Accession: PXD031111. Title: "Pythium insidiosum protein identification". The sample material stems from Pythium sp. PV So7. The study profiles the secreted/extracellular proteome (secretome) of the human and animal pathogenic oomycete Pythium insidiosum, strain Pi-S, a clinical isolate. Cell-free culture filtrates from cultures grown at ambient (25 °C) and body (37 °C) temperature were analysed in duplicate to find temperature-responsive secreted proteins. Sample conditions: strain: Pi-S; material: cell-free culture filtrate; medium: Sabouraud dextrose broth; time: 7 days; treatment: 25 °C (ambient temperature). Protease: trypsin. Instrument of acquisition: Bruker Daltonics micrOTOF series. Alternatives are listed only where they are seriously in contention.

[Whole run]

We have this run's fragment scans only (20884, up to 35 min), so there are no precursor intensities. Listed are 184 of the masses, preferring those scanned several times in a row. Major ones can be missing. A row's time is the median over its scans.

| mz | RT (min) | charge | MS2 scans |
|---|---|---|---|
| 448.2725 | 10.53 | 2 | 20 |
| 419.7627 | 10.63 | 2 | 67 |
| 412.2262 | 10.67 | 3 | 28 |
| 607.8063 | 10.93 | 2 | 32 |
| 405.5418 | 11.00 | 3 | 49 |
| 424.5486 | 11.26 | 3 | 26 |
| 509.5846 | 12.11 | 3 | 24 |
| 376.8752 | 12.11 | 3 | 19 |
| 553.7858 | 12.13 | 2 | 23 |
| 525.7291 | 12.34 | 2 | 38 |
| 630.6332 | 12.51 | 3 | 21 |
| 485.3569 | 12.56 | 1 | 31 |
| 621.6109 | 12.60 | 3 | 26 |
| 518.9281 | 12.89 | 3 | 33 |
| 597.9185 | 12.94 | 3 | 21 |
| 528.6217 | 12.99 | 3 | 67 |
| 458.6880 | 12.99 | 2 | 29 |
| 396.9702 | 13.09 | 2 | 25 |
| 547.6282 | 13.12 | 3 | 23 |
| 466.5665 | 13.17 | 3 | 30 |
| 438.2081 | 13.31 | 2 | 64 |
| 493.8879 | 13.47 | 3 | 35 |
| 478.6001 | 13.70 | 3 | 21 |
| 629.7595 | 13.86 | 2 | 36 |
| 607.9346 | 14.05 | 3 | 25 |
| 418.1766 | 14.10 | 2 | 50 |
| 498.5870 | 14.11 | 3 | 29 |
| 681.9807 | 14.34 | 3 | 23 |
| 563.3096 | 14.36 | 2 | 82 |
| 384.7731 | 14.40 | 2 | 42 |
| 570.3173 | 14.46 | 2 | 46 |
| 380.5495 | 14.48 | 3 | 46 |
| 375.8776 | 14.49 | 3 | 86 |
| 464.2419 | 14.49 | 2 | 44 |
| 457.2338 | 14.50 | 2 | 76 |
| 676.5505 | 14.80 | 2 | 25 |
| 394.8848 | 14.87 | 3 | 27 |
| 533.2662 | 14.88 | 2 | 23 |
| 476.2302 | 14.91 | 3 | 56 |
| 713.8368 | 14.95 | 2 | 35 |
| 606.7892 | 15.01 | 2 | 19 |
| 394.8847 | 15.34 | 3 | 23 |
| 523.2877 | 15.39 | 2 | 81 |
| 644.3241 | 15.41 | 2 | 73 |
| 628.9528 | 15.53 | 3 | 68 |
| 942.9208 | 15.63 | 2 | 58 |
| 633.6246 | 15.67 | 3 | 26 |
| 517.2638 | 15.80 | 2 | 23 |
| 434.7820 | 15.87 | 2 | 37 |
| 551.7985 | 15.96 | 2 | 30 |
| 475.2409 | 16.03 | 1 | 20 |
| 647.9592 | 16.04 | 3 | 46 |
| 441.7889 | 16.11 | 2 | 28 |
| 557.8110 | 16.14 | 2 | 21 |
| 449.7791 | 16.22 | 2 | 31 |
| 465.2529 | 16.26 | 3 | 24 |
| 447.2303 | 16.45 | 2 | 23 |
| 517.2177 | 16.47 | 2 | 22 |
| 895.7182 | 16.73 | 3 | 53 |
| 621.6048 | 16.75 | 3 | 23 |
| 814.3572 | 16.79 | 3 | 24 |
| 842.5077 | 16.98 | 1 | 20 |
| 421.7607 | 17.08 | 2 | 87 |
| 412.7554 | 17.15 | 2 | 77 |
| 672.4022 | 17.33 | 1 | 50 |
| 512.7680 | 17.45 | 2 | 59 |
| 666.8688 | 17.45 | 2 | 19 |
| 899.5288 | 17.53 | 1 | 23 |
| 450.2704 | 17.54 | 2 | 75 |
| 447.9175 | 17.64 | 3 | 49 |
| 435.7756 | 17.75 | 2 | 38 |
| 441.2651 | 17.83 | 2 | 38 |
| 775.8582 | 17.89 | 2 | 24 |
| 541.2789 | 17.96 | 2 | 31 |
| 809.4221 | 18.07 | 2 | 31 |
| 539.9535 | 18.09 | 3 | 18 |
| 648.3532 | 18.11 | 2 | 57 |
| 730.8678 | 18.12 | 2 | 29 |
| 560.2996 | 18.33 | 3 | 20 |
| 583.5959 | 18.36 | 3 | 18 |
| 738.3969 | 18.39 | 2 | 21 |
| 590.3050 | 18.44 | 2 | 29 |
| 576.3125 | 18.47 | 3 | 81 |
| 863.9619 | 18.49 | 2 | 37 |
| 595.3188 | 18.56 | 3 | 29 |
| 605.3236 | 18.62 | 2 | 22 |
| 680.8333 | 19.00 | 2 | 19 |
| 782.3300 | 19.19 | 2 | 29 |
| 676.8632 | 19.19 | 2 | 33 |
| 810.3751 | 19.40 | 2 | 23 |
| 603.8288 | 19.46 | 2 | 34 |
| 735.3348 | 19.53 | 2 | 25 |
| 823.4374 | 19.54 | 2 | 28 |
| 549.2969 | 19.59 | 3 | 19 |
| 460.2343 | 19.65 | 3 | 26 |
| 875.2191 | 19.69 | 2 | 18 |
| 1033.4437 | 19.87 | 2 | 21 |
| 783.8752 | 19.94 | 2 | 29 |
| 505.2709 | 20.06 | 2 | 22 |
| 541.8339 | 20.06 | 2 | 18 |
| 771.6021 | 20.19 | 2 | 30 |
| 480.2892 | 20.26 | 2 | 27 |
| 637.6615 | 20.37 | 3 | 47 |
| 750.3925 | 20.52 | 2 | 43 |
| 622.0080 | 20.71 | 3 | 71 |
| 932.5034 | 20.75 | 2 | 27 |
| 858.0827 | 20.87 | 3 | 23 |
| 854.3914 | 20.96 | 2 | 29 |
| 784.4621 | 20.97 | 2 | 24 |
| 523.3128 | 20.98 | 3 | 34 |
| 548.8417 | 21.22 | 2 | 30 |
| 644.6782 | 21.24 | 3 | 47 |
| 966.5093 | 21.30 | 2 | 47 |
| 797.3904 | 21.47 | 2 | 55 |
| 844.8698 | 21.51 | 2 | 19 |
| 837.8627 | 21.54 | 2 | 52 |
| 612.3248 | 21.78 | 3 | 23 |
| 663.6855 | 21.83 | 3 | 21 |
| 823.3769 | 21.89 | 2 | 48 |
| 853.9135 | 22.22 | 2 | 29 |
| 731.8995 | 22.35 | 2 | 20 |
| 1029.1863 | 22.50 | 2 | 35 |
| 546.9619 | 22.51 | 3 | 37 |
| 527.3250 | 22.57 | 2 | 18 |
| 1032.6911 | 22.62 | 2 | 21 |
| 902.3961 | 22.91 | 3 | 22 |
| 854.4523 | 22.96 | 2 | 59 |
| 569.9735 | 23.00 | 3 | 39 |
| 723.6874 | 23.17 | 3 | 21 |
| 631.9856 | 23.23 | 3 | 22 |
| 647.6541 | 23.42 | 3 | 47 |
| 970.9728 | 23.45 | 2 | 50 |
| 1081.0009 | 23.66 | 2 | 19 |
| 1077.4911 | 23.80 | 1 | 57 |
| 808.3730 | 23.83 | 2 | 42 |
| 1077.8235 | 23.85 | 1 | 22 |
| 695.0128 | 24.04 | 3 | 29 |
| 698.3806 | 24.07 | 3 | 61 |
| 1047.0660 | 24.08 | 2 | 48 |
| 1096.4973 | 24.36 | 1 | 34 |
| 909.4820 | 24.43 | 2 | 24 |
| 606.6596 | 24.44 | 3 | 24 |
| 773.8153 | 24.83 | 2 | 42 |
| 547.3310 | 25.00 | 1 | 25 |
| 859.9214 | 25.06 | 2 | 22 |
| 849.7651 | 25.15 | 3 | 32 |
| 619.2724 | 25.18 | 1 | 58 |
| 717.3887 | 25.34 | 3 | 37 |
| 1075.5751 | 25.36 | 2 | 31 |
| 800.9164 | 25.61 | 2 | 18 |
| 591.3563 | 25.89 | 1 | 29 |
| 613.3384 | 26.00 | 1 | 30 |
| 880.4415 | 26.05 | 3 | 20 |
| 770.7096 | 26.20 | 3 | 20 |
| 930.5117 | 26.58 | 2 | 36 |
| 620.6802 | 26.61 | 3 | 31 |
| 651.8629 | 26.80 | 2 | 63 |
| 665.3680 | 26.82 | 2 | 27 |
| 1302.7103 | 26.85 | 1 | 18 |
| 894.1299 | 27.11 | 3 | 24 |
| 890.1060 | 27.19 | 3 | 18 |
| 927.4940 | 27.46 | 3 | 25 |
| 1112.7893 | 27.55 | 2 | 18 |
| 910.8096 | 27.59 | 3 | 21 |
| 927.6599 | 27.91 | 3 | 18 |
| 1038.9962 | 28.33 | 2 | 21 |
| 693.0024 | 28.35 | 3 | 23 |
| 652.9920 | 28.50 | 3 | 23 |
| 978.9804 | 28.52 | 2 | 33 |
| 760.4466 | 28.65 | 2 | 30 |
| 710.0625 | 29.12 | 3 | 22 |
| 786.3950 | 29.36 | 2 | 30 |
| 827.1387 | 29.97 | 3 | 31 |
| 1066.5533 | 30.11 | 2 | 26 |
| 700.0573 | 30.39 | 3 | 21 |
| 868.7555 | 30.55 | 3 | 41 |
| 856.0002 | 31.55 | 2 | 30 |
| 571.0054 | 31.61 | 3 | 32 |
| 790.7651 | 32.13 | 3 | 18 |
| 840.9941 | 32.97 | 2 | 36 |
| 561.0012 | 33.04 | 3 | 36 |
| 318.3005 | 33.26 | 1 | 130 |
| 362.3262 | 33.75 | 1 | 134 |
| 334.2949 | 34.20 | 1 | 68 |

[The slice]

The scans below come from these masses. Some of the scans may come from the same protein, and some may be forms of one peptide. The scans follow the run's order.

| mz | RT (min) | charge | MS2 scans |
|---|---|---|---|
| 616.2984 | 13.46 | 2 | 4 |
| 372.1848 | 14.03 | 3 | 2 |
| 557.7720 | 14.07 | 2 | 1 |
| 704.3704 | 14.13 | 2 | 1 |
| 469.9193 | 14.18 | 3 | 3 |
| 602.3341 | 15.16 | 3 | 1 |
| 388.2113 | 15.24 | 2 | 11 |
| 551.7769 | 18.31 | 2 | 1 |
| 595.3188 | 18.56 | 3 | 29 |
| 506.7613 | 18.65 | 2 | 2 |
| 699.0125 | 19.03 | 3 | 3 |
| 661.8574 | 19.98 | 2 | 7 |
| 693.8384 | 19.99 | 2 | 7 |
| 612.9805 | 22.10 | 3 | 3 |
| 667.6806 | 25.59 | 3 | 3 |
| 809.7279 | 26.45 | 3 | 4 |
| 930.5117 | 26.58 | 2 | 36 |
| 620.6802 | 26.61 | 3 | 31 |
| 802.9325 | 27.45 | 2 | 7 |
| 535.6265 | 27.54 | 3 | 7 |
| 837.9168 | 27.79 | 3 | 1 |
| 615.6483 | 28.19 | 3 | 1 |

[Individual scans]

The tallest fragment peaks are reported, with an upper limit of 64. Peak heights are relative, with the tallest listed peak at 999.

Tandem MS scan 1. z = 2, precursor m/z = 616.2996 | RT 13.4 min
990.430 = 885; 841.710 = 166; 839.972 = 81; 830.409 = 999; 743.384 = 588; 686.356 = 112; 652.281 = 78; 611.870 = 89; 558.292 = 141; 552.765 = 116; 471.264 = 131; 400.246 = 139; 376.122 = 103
Peak assignments: {"471.264": "y5", "558.292": "y6 +S", "686.356": "y8 +AG", "743.384": "y9 +G", "830.409": "y10 +S", "990.430": "y11 +C[Carbamidomethyl]"}
Likeliest peptide: GAIC[Carbamidomethyl]SGAGSAPAGR - probable, 90%

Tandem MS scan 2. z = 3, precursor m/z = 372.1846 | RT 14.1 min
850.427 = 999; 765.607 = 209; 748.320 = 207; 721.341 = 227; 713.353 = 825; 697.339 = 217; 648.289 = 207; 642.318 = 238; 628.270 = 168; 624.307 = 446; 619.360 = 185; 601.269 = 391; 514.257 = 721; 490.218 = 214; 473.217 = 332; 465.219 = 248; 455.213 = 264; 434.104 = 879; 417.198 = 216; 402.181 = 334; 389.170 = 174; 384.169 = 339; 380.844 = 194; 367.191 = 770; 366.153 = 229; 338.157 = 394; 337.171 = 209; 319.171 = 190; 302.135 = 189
Peak assignments: {"367.191": "y3 +YGK", "514.257": "y4 +F", "642.318": "y5 +Q", "713.353": "y6 +A", "850.427": "y7 +H", "402.181": "b3 +TYH", "473.217": "b4 +A", "601.269": "b5 +Q", "417.198": "y7-NH3++", "384.169": "b3-H2O", "366.153": "b6-NH3++"}
Likeliest peptide: TYHAQFYGK - secure, 99%

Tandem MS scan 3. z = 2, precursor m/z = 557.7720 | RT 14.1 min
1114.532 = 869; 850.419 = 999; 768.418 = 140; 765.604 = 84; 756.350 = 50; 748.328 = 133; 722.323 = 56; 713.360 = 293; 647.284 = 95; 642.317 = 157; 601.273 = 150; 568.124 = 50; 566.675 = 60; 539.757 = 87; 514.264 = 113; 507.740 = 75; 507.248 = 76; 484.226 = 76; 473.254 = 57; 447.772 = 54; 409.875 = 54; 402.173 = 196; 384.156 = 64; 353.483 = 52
The same neutral mass as scan 2, in a different charge state and at about the same time. Shared peaks include that scan's b3, b5, y4, y5, y6 and y7.
Peak assignments: {"514.264": "y4", "642.317": "y5 +Q", "713.360": "y6 +A", "850.419": "y7 +H", "507.248": "y8++ +Y", "402.173": "b3 +TYH", "601.273": "b5 +AQ", "748.328": "b6 +F", "1114.532": "p", "484.226": "int. HAQF"}
Likeliest peptide: TYHAQFYGK - secure, 99%

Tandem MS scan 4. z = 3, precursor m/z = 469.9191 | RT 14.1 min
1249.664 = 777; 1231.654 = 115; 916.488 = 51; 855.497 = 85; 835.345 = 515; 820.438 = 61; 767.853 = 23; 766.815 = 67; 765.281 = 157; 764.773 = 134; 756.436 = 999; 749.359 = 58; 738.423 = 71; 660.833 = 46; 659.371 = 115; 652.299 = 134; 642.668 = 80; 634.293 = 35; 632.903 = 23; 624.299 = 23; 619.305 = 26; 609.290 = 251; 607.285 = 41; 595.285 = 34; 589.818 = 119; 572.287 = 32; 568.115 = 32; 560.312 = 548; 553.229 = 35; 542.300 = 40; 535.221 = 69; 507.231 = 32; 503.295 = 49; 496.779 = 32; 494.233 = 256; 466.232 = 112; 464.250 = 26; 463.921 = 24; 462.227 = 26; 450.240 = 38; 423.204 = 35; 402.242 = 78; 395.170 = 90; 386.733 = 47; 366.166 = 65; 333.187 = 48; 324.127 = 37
Peak assignments: {"402.242": "y3 +VQR", "503.295": "y4 +T", "560.312": "y5 +G", "659.371": "y6 +V", "756.436": "y7 +P", "855.497": "y8 +V", "496.779": "y9++ +H", "589.818": "y11++ +GE", "1249.664": "y12 +A", "553.229": "b6", "652.299": "b7 +V", "749.359": "b8 +P", "542.300": "y5-H2O", "738.423": "y7-H2O", "1231.654": "y12-H2O", "535.221": "b6-H2O", "634.293": "b7-H2O", "463.921": "p-H2O+++", "324.127": "int. GEH"}
Likeliest peptide: GTAGEHVPVGTVQR - secure, 99%

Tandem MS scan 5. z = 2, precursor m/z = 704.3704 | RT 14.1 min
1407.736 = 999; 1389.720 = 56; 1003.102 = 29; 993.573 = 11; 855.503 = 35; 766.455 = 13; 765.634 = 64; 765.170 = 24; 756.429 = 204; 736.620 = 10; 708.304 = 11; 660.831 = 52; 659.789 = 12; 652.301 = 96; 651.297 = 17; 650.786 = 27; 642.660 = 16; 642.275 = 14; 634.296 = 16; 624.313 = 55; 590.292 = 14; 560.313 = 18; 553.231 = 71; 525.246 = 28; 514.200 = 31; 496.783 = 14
Same neutral mass as scan 4, in a different charge state and at about the same time. The peaks in common include that scan's b6, b7, y5, y7, y8 and y9++.
Peak assignments: {"560.313": "y5", "756.429": "y7 +PV", "855.503": "y8 +V", "496.783": "y9++ +H", "553.231": "b6", "652.301": "b7 +V", "634.296": "b7-H2O", "1407.736": "p"}
Likeliest peptide: GTAGEHVPVGTVQR - probable, 90%

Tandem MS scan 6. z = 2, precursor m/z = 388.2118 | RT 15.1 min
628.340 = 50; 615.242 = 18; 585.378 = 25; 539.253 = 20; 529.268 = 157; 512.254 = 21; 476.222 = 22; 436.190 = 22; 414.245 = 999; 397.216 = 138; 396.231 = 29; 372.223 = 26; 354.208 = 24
Peak assignments: {"414.245": "y4", "529.268": "y5 +D", "397.216": "y4-NH3", "512.254": "b5-H2O"}
Likeliest peptide: VFDPAAR - probable, 85%; else anything else - outside chance, 15%

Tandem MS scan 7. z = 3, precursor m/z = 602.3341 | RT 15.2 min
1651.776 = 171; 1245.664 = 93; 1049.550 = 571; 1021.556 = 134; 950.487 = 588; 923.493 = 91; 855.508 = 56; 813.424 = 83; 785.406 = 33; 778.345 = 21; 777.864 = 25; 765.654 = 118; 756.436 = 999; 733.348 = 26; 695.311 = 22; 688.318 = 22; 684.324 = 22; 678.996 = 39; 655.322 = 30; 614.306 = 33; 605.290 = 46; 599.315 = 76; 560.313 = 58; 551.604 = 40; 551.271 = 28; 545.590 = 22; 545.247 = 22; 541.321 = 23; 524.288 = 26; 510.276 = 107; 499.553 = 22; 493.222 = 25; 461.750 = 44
Against scan 4, this peptide measures about 397.24 Da heavier. Shared peaks include scan 4's y5, y7 and y8. Shifted by that mass: that scan's b6 to 950.487 (b10 here), b7 to 1049.550 (b11 here).
Peak assignments: {"560.313": "y5", "756.436": "y7 +PV", "855.508": "y8 +V", "813.424": "b9", "950.487": "b10 +H", "1049.550": "b11 +V", "1245.664": "b13 +PV", "1021.556": "a11"}
Likeliest peptide: GALRGTAGEHVPVGTVQR - uncertain, 60%; else anything else - uncertain, 40%

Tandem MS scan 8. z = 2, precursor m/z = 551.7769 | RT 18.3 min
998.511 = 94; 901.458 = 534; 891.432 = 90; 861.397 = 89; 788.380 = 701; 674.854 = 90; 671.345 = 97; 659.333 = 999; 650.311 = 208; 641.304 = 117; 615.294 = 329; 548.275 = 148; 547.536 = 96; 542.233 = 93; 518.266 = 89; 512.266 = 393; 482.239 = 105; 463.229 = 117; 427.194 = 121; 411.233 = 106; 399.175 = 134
Peak assignments: {"512.266": "y4", "659.333": "y5 +F", "788.380": "y6 +E", "901.458": "y7 +L"}
Likeliest peptide: SNLEFTYTK - probable, 90%

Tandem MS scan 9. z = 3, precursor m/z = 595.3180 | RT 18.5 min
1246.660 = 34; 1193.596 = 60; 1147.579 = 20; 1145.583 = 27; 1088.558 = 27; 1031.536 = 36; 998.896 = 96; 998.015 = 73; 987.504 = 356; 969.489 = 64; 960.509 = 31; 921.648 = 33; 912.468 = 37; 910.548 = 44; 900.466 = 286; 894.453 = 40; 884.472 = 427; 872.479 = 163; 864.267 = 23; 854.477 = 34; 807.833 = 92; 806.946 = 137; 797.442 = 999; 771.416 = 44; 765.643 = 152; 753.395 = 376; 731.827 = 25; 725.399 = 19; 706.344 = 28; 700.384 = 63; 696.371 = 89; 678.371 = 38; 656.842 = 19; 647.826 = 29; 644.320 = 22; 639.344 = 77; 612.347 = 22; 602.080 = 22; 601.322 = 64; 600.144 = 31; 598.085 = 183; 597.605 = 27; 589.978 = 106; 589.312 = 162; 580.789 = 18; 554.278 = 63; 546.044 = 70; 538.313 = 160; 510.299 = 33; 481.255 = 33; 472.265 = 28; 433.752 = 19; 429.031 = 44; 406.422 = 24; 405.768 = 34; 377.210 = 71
Peak assignments: no assignments
Likeliest peptide: no peptide assigned

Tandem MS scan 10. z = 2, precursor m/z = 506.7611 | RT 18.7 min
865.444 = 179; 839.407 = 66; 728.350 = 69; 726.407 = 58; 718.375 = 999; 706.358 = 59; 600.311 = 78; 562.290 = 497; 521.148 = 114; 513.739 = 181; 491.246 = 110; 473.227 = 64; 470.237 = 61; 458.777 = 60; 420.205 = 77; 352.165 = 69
Peak assignments: {"420.205": "y4", "491.246": "y5 +A", "562.290": "y6 +A", "718.375": "y8 +GV", "865.444": "y9 +F", "352.165": "b3 +FFG"}
Likeliest peptide: FFGVAADTGK - secure, 99%

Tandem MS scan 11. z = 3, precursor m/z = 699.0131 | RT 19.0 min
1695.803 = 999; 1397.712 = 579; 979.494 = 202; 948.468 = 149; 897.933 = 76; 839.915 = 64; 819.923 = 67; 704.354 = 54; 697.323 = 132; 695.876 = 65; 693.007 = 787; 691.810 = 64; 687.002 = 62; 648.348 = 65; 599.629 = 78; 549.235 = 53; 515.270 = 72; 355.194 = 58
Peak assignments: no assignments
Likeliest peptide: not identified

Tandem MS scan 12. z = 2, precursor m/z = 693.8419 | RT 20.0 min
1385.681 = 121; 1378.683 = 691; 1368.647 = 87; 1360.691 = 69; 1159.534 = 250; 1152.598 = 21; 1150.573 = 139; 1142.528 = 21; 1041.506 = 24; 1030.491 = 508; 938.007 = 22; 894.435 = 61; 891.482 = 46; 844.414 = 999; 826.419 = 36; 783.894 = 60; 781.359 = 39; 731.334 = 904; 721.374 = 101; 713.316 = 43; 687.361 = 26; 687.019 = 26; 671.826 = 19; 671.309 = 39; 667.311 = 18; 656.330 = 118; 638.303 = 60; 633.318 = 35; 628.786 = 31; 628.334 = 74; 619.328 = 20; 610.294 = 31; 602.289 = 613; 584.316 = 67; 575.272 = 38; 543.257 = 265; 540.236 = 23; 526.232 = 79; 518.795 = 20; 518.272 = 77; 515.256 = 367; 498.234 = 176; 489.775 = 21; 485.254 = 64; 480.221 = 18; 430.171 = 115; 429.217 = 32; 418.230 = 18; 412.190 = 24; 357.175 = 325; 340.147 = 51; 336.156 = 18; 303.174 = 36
Peak assignments: {"303.174": "y3 +AGR", "515.256": "y5 +PD", "602.289": "y6 +S", "731.334": "y7 +E", "844.414": "y8 +L", "1030.491": "y9 +W", "1159.534": "y10 +E", "357.175": "b3 +INE", "543.257": "b4 +W", "656.330": "b5 +L", "498.234": "y5-NH3", "713.316": "y7-H2O", "628.786": "y11-NH3++", "340.147": "b3-NH3", "526.232": "b4-NH3", "430.171": "int. NEW"}
Likeliest peptide: INEWLESPDAGR - secure, 99%

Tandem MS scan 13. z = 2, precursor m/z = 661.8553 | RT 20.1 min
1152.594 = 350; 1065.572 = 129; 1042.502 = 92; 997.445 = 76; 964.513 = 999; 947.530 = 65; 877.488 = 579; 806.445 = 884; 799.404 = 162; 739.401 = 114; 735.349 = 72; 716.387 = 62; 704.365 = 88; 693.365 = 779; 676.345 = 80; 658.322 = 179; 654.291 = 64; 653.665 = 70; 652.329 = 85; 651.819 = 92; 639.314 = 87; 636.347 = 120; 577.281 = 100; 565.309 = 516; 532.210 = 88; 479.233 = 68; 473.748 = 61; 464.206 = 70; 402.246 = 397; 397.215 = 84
Peak assignments: {"402.246": "y4", "565.309": "y5 +Y", "693.365": "y6 +Q", "806.445": "y7 +L", "877.488": "y8 +A", "964.513": "y9 +S", "1065.572": "y10 +T", "1152.594": "y11 +S", "676.345": "y6-NH3"}
Likeliest peptide: GISTSALQYGGIR - secure, 99%

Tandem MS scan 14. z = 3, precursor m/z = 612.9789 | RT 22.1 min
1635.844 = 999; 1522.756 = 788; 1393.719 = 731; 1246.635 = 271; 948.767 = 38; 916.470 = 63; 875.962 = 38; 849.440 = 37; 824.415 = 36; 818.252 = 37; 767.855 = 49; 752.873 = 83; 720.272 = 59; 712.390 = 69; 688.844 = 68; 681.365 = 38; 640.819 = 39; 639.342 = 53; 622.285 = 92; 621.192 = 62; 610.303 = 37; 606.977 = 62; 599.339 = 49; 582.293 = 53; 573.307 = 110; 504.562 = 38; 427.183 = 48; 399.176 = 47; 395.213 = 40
Compared with scan 8, the neutral mass is about 734.38 Da heavier. Shifted by that mass: scan 8's y4 to 1246.635 (y10 here), y5 to 1393.719 (y11 here), y6 to 1522.756 (y12 here), y7 to 1635.844 (y13 here).
Peak assignments: {"639.342": "y5", "573.307": "y9++", "1246.635": "y10 +T", "1393.719": "y11 +F", "1522.756": "y12 +E", "1635.844": "y13 +L", "688.844": "y11-NH3++", "752.873": "y12-H2O++", "427.183": "b4-NH3", "606.977": "p-H2O+++"}
Likeliest peptide: SNLEFTYTKNPFTFK - probable, 90%

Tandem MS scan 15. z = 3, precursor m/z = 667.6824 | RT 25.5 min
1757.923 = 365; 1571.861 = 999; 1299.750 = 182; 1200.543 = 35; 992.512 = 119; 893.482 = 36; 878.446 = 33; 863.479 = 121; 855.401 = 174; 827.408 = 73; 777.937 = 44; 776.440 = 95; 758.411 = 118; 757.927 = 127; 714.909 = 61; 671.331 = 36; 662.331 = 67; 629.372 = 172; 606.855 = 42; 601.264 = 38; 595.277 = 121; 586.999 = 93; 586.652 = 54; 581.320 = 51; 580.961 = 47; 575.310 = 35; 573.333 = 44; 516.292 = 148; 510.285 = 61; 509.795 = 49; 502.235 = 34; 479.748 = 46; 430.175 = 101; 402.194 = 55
Peak assignments: {"606.855": "y10++", "1299.750": "y11 +S", "757.927": "y13++ +SQ", "1571.861": "y14 +G", "1757.923": "y15 +W", "586.652": "y15+++", "430.175": "b4"}
Likeliest peptide: N[Deamidated]GAWGSQSADQIIEVIRR - favoured, 75%; else anything else - outside chance, 25%

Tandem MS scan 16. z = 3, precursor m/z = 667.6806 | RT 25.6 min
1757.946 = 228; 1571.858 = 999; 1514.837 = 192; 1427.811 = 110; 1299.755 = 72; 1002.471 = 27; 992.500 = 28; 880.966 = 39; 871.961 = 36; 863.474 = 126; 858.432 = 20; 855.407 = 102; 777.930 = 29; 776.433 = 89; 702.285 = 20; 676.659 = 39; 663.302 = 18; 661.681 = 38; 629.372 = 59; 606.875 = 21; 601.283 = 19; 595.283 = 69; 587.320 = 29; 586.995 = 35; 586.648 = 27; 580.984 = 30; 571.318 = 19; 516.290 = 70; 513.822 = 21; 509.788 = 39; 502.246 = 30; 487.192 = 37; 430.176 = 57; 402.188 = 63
Peak assignments: {"513.822": "y8++", "1299.755": "y11 +SAD", "1427.811": "y12 +Q", "1514.837": "y13 +S", "1571.858": "y14 +G", "1757.946": "y15 +W", "586.648": "y15+++", "430.176": "b4", "487.192": "b5 +G", "702.285": "b7 +SQ", "777.930": "y14-NH3++", "661.681": "p-H2O+++"}
Likeliest peptide: N[Deamidated]GAWGSQSADQIIEVIRR - favoured, 75%; else anything else - outside chance, 25%

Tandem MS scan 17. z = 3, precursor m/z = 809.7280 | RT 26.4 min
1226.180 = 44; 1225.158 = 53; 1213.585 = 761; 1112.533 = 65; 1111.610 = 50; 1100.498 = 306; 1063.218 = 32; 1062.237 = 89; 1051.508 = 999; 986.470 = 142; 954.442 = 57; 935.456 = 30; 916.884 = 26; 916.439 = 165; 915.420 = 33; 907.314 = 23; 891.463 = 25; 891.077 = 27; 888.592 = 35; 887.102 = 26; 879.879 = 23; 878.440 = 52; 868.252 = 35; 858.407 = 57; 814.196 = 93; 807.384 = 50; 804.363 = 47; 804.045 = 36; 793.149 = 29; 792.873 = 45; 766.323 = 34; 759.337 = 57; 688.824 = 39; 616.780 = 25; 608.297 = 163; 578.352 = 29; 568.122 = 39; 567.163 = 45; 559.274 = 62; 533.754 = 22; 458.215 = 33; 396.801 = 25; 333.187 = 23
Peak assignments: {"559.274": "y5", "807.384": "y7 +FT", "954.442": "y8 +F", "1051.508": "y9 +P", "759.337": "b7", "858.407": "b8 +V", "915.420": "b9 +G", "986.470": "b10 +A", "1100.498": "b11 +N", "1213.585": "b12 +I", "804.045": "p-NH3+++"}
Likeliest peptide: LAAEC[Carbamidomethyl]DVVGANIYPFFTPEGEK - probable, 90%

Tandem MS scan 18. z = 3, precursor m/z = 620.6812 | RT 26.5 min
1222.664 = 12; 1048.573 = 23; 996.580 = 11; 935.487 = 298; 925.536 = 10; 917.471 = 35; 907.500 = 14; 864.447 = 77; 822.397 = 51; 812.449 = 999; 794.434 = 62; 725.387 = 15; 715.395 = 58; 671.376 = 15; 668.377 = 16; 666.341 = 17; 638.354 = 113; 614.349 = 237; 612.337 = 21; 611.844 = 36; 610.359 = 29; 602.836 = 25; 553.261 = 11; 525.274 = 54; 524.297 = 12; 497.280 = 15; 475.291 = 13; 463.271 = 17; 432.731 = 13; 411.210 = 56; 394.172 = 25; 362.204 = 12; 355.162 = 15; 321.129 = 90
Peak assignments: {"614.349": "y5", "715.395": "y6 +T", "812.449": "y7 +P", "925.536": "y8 +L", "463.271": "y8++", "996.580": "y9 +A", "1222.664": "y11 +PE", "611.844": "y11++", "668.377": "y12++ +L", "525.274": "b4", "638.354": "b5 +L", "864.447": "b7 +PE", "935.487": "b8 +A", "1048.573": "b9 +L", "794.434": "y7-H2O", "602.836": "y11-H2O++", "394.172": "b3-H2O", "917.471": "b8-H2O", "610.359": "a5", "475.291": "int. TFIL", "666.341": "int. PTPE[Methyl]QV"}
Likeliest peptide: YTFILPEALPTPE[Methyl]QVK - outside chance, 35%; else anything else - favoured, 65%

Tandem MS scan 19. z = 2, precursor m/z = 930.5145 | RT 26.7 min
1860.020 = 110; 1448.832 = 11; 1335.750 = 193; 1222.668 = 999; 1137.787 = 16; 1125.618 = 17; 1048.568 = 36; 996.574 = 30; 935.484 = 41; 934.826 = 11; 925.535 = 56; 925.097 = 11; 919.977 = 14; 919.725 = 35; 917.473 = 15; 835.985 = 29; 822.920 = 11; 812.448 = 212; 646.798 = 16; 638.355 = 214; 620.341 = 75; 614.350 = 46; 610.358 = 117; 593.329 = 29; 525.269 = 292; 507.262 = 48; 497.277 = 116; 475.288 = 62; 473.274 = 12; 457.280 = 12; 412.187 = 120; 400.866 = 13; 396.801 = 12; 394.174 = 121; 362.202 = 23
Peak assignments: {"614.350": "y5", "812.448": "y7 +PT", "925.535": "y8 +L", "996.574": "y9 +A", "1125.618": "y10 +E", "1222.668": "y11 +P", "1335.750": "y12 +L", "1448.832": "y13 +I", "412.187": "b3 +YTF", "525.269": "b4 +I", "638.355": "b5 +L", "935.484": "b8 +PEA", "1048.568": "b9 +L", "394.174": "b3-H2O", "507.262": "b4-H2O", "620.341": "b5-H2O", "917.473": "b8-H2O", "497.277": "a4", "610.358": "a5", "1860.020": "p", "475.288": "int. TFIL"}
Likeliest peptide: YTFILPEALPTPE[Methyl]QVK - favoured, 80%; else YTFILPEALPTPEQVK[Methyl] - outside chance, 5%; else anything else - outside chance, 15%

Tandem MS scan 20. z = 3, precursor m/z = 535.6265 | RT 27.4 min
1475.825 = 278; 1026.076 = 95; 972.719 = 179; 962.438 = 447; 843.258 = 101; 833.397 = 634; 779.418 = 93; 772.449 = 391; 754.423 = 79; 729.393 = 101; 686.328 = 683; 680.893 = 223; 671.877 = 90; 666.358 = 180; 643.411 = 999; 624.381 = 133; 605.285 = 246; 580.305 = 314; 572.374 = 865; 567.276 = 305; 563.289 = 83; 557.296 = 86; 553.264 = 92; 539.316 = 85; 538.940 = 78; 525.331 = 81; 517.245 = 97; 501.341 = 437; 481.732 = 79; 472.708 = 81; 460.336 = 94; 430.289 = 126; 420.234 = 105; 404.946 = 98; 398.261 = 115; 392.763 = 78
Peak assignments: {"501.341": "y5", "572.374": "y6 +A", "643.411": "y7 +A", "772.449": "y8 +E", "680.893": "y13++", "1475.825": "y14 +D", "557.296": "b5", "686.328": "b6 +E", "833.397": "b7 +F", "962.438": "b8 +E", "481.732": "b8++", "517.245": "b9++ +A", "671.877": "y13-H2O++", "729.393": "y14-H2O++"}
Likeliest peptide: [Acetyl]-SDLKAEFEAAAALVK - secure, 99%

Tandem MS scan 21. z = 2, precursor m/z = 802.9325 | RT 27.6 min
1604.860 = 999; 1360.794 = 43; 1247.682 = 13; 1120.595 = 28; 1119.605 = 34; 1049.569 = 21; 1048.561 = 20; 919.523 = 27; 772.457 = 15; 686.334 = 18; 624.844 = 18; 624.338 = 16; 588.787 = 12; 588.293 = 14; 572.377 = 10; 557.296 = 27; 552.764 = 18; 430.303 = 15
Same neutral mass as scan 20, in a different charge state and at about the same time. Recurring here: that scan's b5, b6, y6 and y8.
Peak assignments: {"430.303": "y4", "572.377": "y6 +AA", "772.457": "y8 +EA", "919.523": "y9 +F", "1048.561": "y10 +E", "1119.605": "y11 +A", "1247.682": "y12 +K", "1360.794": "y13 +L", "557.296": "b5", "686.334": "b6 +E", "552.764": "b10++", "588.293": "b11++ +A", "1604.860": "p", "1049.569": "y10 iso1"}
Likeliest peptide: [Acetyl]-SDLKAEFEAAAALVK - secure, 99%

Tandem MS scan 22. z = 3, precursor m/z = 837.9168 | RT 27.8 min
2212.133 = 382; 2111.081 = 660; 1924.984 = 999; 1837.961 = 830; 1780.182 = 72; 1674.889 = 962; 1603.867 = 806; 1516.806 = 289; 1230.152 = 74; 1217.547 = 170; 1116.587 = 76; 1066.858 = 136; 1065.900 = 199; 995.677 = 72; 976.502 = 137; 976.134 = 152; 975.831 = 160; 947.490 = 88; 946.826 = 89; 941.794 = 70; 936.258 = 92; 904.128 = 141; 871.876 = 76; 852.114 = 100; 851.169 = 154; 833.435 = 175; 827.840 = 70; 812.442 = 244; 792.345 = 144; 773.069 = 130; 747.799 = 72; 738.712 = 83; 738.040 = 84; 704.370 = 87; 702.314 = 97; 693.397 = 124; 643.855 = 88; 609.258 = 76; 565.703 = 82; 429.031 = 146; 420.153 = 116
Peak assignments: no assignments
Likeliest peptide: no reliable match

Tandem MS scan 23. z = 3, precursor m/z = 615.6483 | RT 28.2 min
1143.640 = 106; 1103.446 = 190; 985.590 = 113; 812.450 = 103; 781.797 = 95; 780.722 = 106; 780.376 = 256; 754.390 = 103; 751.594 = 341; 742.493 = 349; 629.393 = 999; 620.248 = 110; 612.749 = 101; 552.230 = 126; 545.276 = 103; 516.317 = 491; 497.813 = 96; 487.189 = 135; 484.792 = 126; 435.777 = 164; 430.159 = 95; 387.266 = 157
Peak assignments: {"387.266": "y3 +VIR", "516.317": "y4 +E", "629.393": "y5 +I", "742.493": "y6 +I", "435.777": "y7++ +Q", "1143.640": "y10 +SAD", "487.189": "b5", "1103.446": "b11"}
Likeliest peptide: N[Deamidated]GAWGSQSADQIIEVIR - probable, 85%; else anything else - outside chance, 15%

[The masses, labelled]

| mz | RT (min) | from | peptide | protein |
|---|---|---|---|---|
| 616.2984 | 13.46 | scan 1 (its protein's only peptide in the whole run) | GAIC[Carbamidomethyl]SGAGSAPAGR | Carbohydrate-binding protein (A0AAD5LWK1) (rests on one peptide) |
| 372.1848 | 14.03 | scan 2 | TYHAQFYGK | glucan endo-1,3-beta-D-glucosidase (A0AAD5LTQ3) |
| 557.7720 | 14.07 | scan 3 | TYHAQFYGK | glucan endo-1,3-beta-D-glucosidase (A0AAD5LTQ3) |
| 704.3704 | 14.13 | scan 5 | GTAGEHVPVGTVQR | glucan endo-1,3-beta-D-glucosidase (A0AAD5LTQ3) |
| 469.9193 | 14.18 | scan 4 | GTAGEHVPVGTVQR | glucan endo-1,3-beta-D-glucosidase (A0AAD5LTQ3) |
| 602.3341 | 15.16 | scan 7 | GALRGTAGEHVPVGTVQR (uncertain) | glucan endo-1,3-beta-D-glucosidase (A0AAD5LTQ3), if the peptide is right |
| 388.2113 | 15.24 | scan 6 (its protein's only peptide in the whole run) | VFDPAAR | BTB domain-containing protein (A0AAD5LDT5) (rests on one peptide) |
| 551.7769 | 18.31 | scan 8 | SNLEFTYTK | alpha-glucosidase (A0AAD5QAT4) |
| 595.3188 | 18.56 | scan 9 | not assigned | - |
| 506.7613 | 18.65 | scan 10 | FFGVAADTGK | glucan endo-1,3-beta-D-glucosidase (A0AAD5LTQ3) |
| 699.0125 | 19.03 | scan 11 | not assigned | - |
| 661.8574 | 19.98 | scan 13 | GISTSALQYGGIR | alpha-glucosidase (A0AAD5QAT4) |
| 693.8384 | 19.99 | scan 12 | INEWLESPDAGR | glucan endo-1,3-beta-D-glucosidase (A0AAD5LTQ3) |
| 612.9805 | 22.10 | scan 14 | SNLEFTYTKNPFTFK | alpha-glucosidase (A0AAD5QAT4) |
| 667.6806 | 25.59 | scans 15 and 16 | N[Deamidated]GAWGSQSADQIIEVIRR (uncertain) | glucan endo-1,3-beta-D-glucosidase (A0AAD5LTQ3), if the peptide is right |
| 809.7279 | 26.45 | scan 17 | LAAEC[Carbamidomethyl]DVVGANIYPFFTPEGEK | glucan endo-1,3-beta-D-glucosidase (A0AAD5LTQ3) |
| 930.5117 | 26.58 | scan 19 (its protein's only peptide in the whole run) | YTFILPEALPTPE[Methyl]QVK (site uncertain) | Elicitin (A0AAD5M8W4) (rests on one peptide) |
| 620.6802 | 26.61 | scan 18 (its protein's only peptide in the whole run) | YTFILPEALPTPE[Methyl]QVK (only a guess) | Elicitin (A0AAD5M8W4), if the peptide is right (rests on one peptide) |
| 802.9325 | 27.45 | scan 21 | [Acetyl]-SDLKAEFEAAAALVK | ACB domain-containing protein (A0AAD5M187) |
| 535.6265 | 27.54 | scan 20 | [Acetyl]-SDLKAEFEAAAALVK | ACB domain-containing protein (A0AAD5M187) |
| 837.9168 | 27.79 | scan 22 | not assigned | - |
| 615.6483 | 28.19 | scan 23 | N[Deamidated]GAWGSQSADQIIEVIR | glucan endo-1,3-beta-D-glucosidase (A0AAD5LTQ3) |

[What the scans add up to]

- Scans 2, 3, 4, 5, 10, 12, 17 and 23: 6 peptides of glucan endo-1,3-beta-D-glucosidase (P43SY_012118, A0AAD5LTQ3, Pythium insidiosum). These scans cover residues 65-73, 133-149, 157-204 and 288-297 of its 585 residues. Scans 7, 15 and 16 may belong here too.
- Scans 8, 13 and 14: 3 peptides of alpha-glucosidase (P43SY_005707, A0AAD5QAT4, Pythium insidiosum). These scans cover residues 241-255 and 616-628 of its 1016 residues.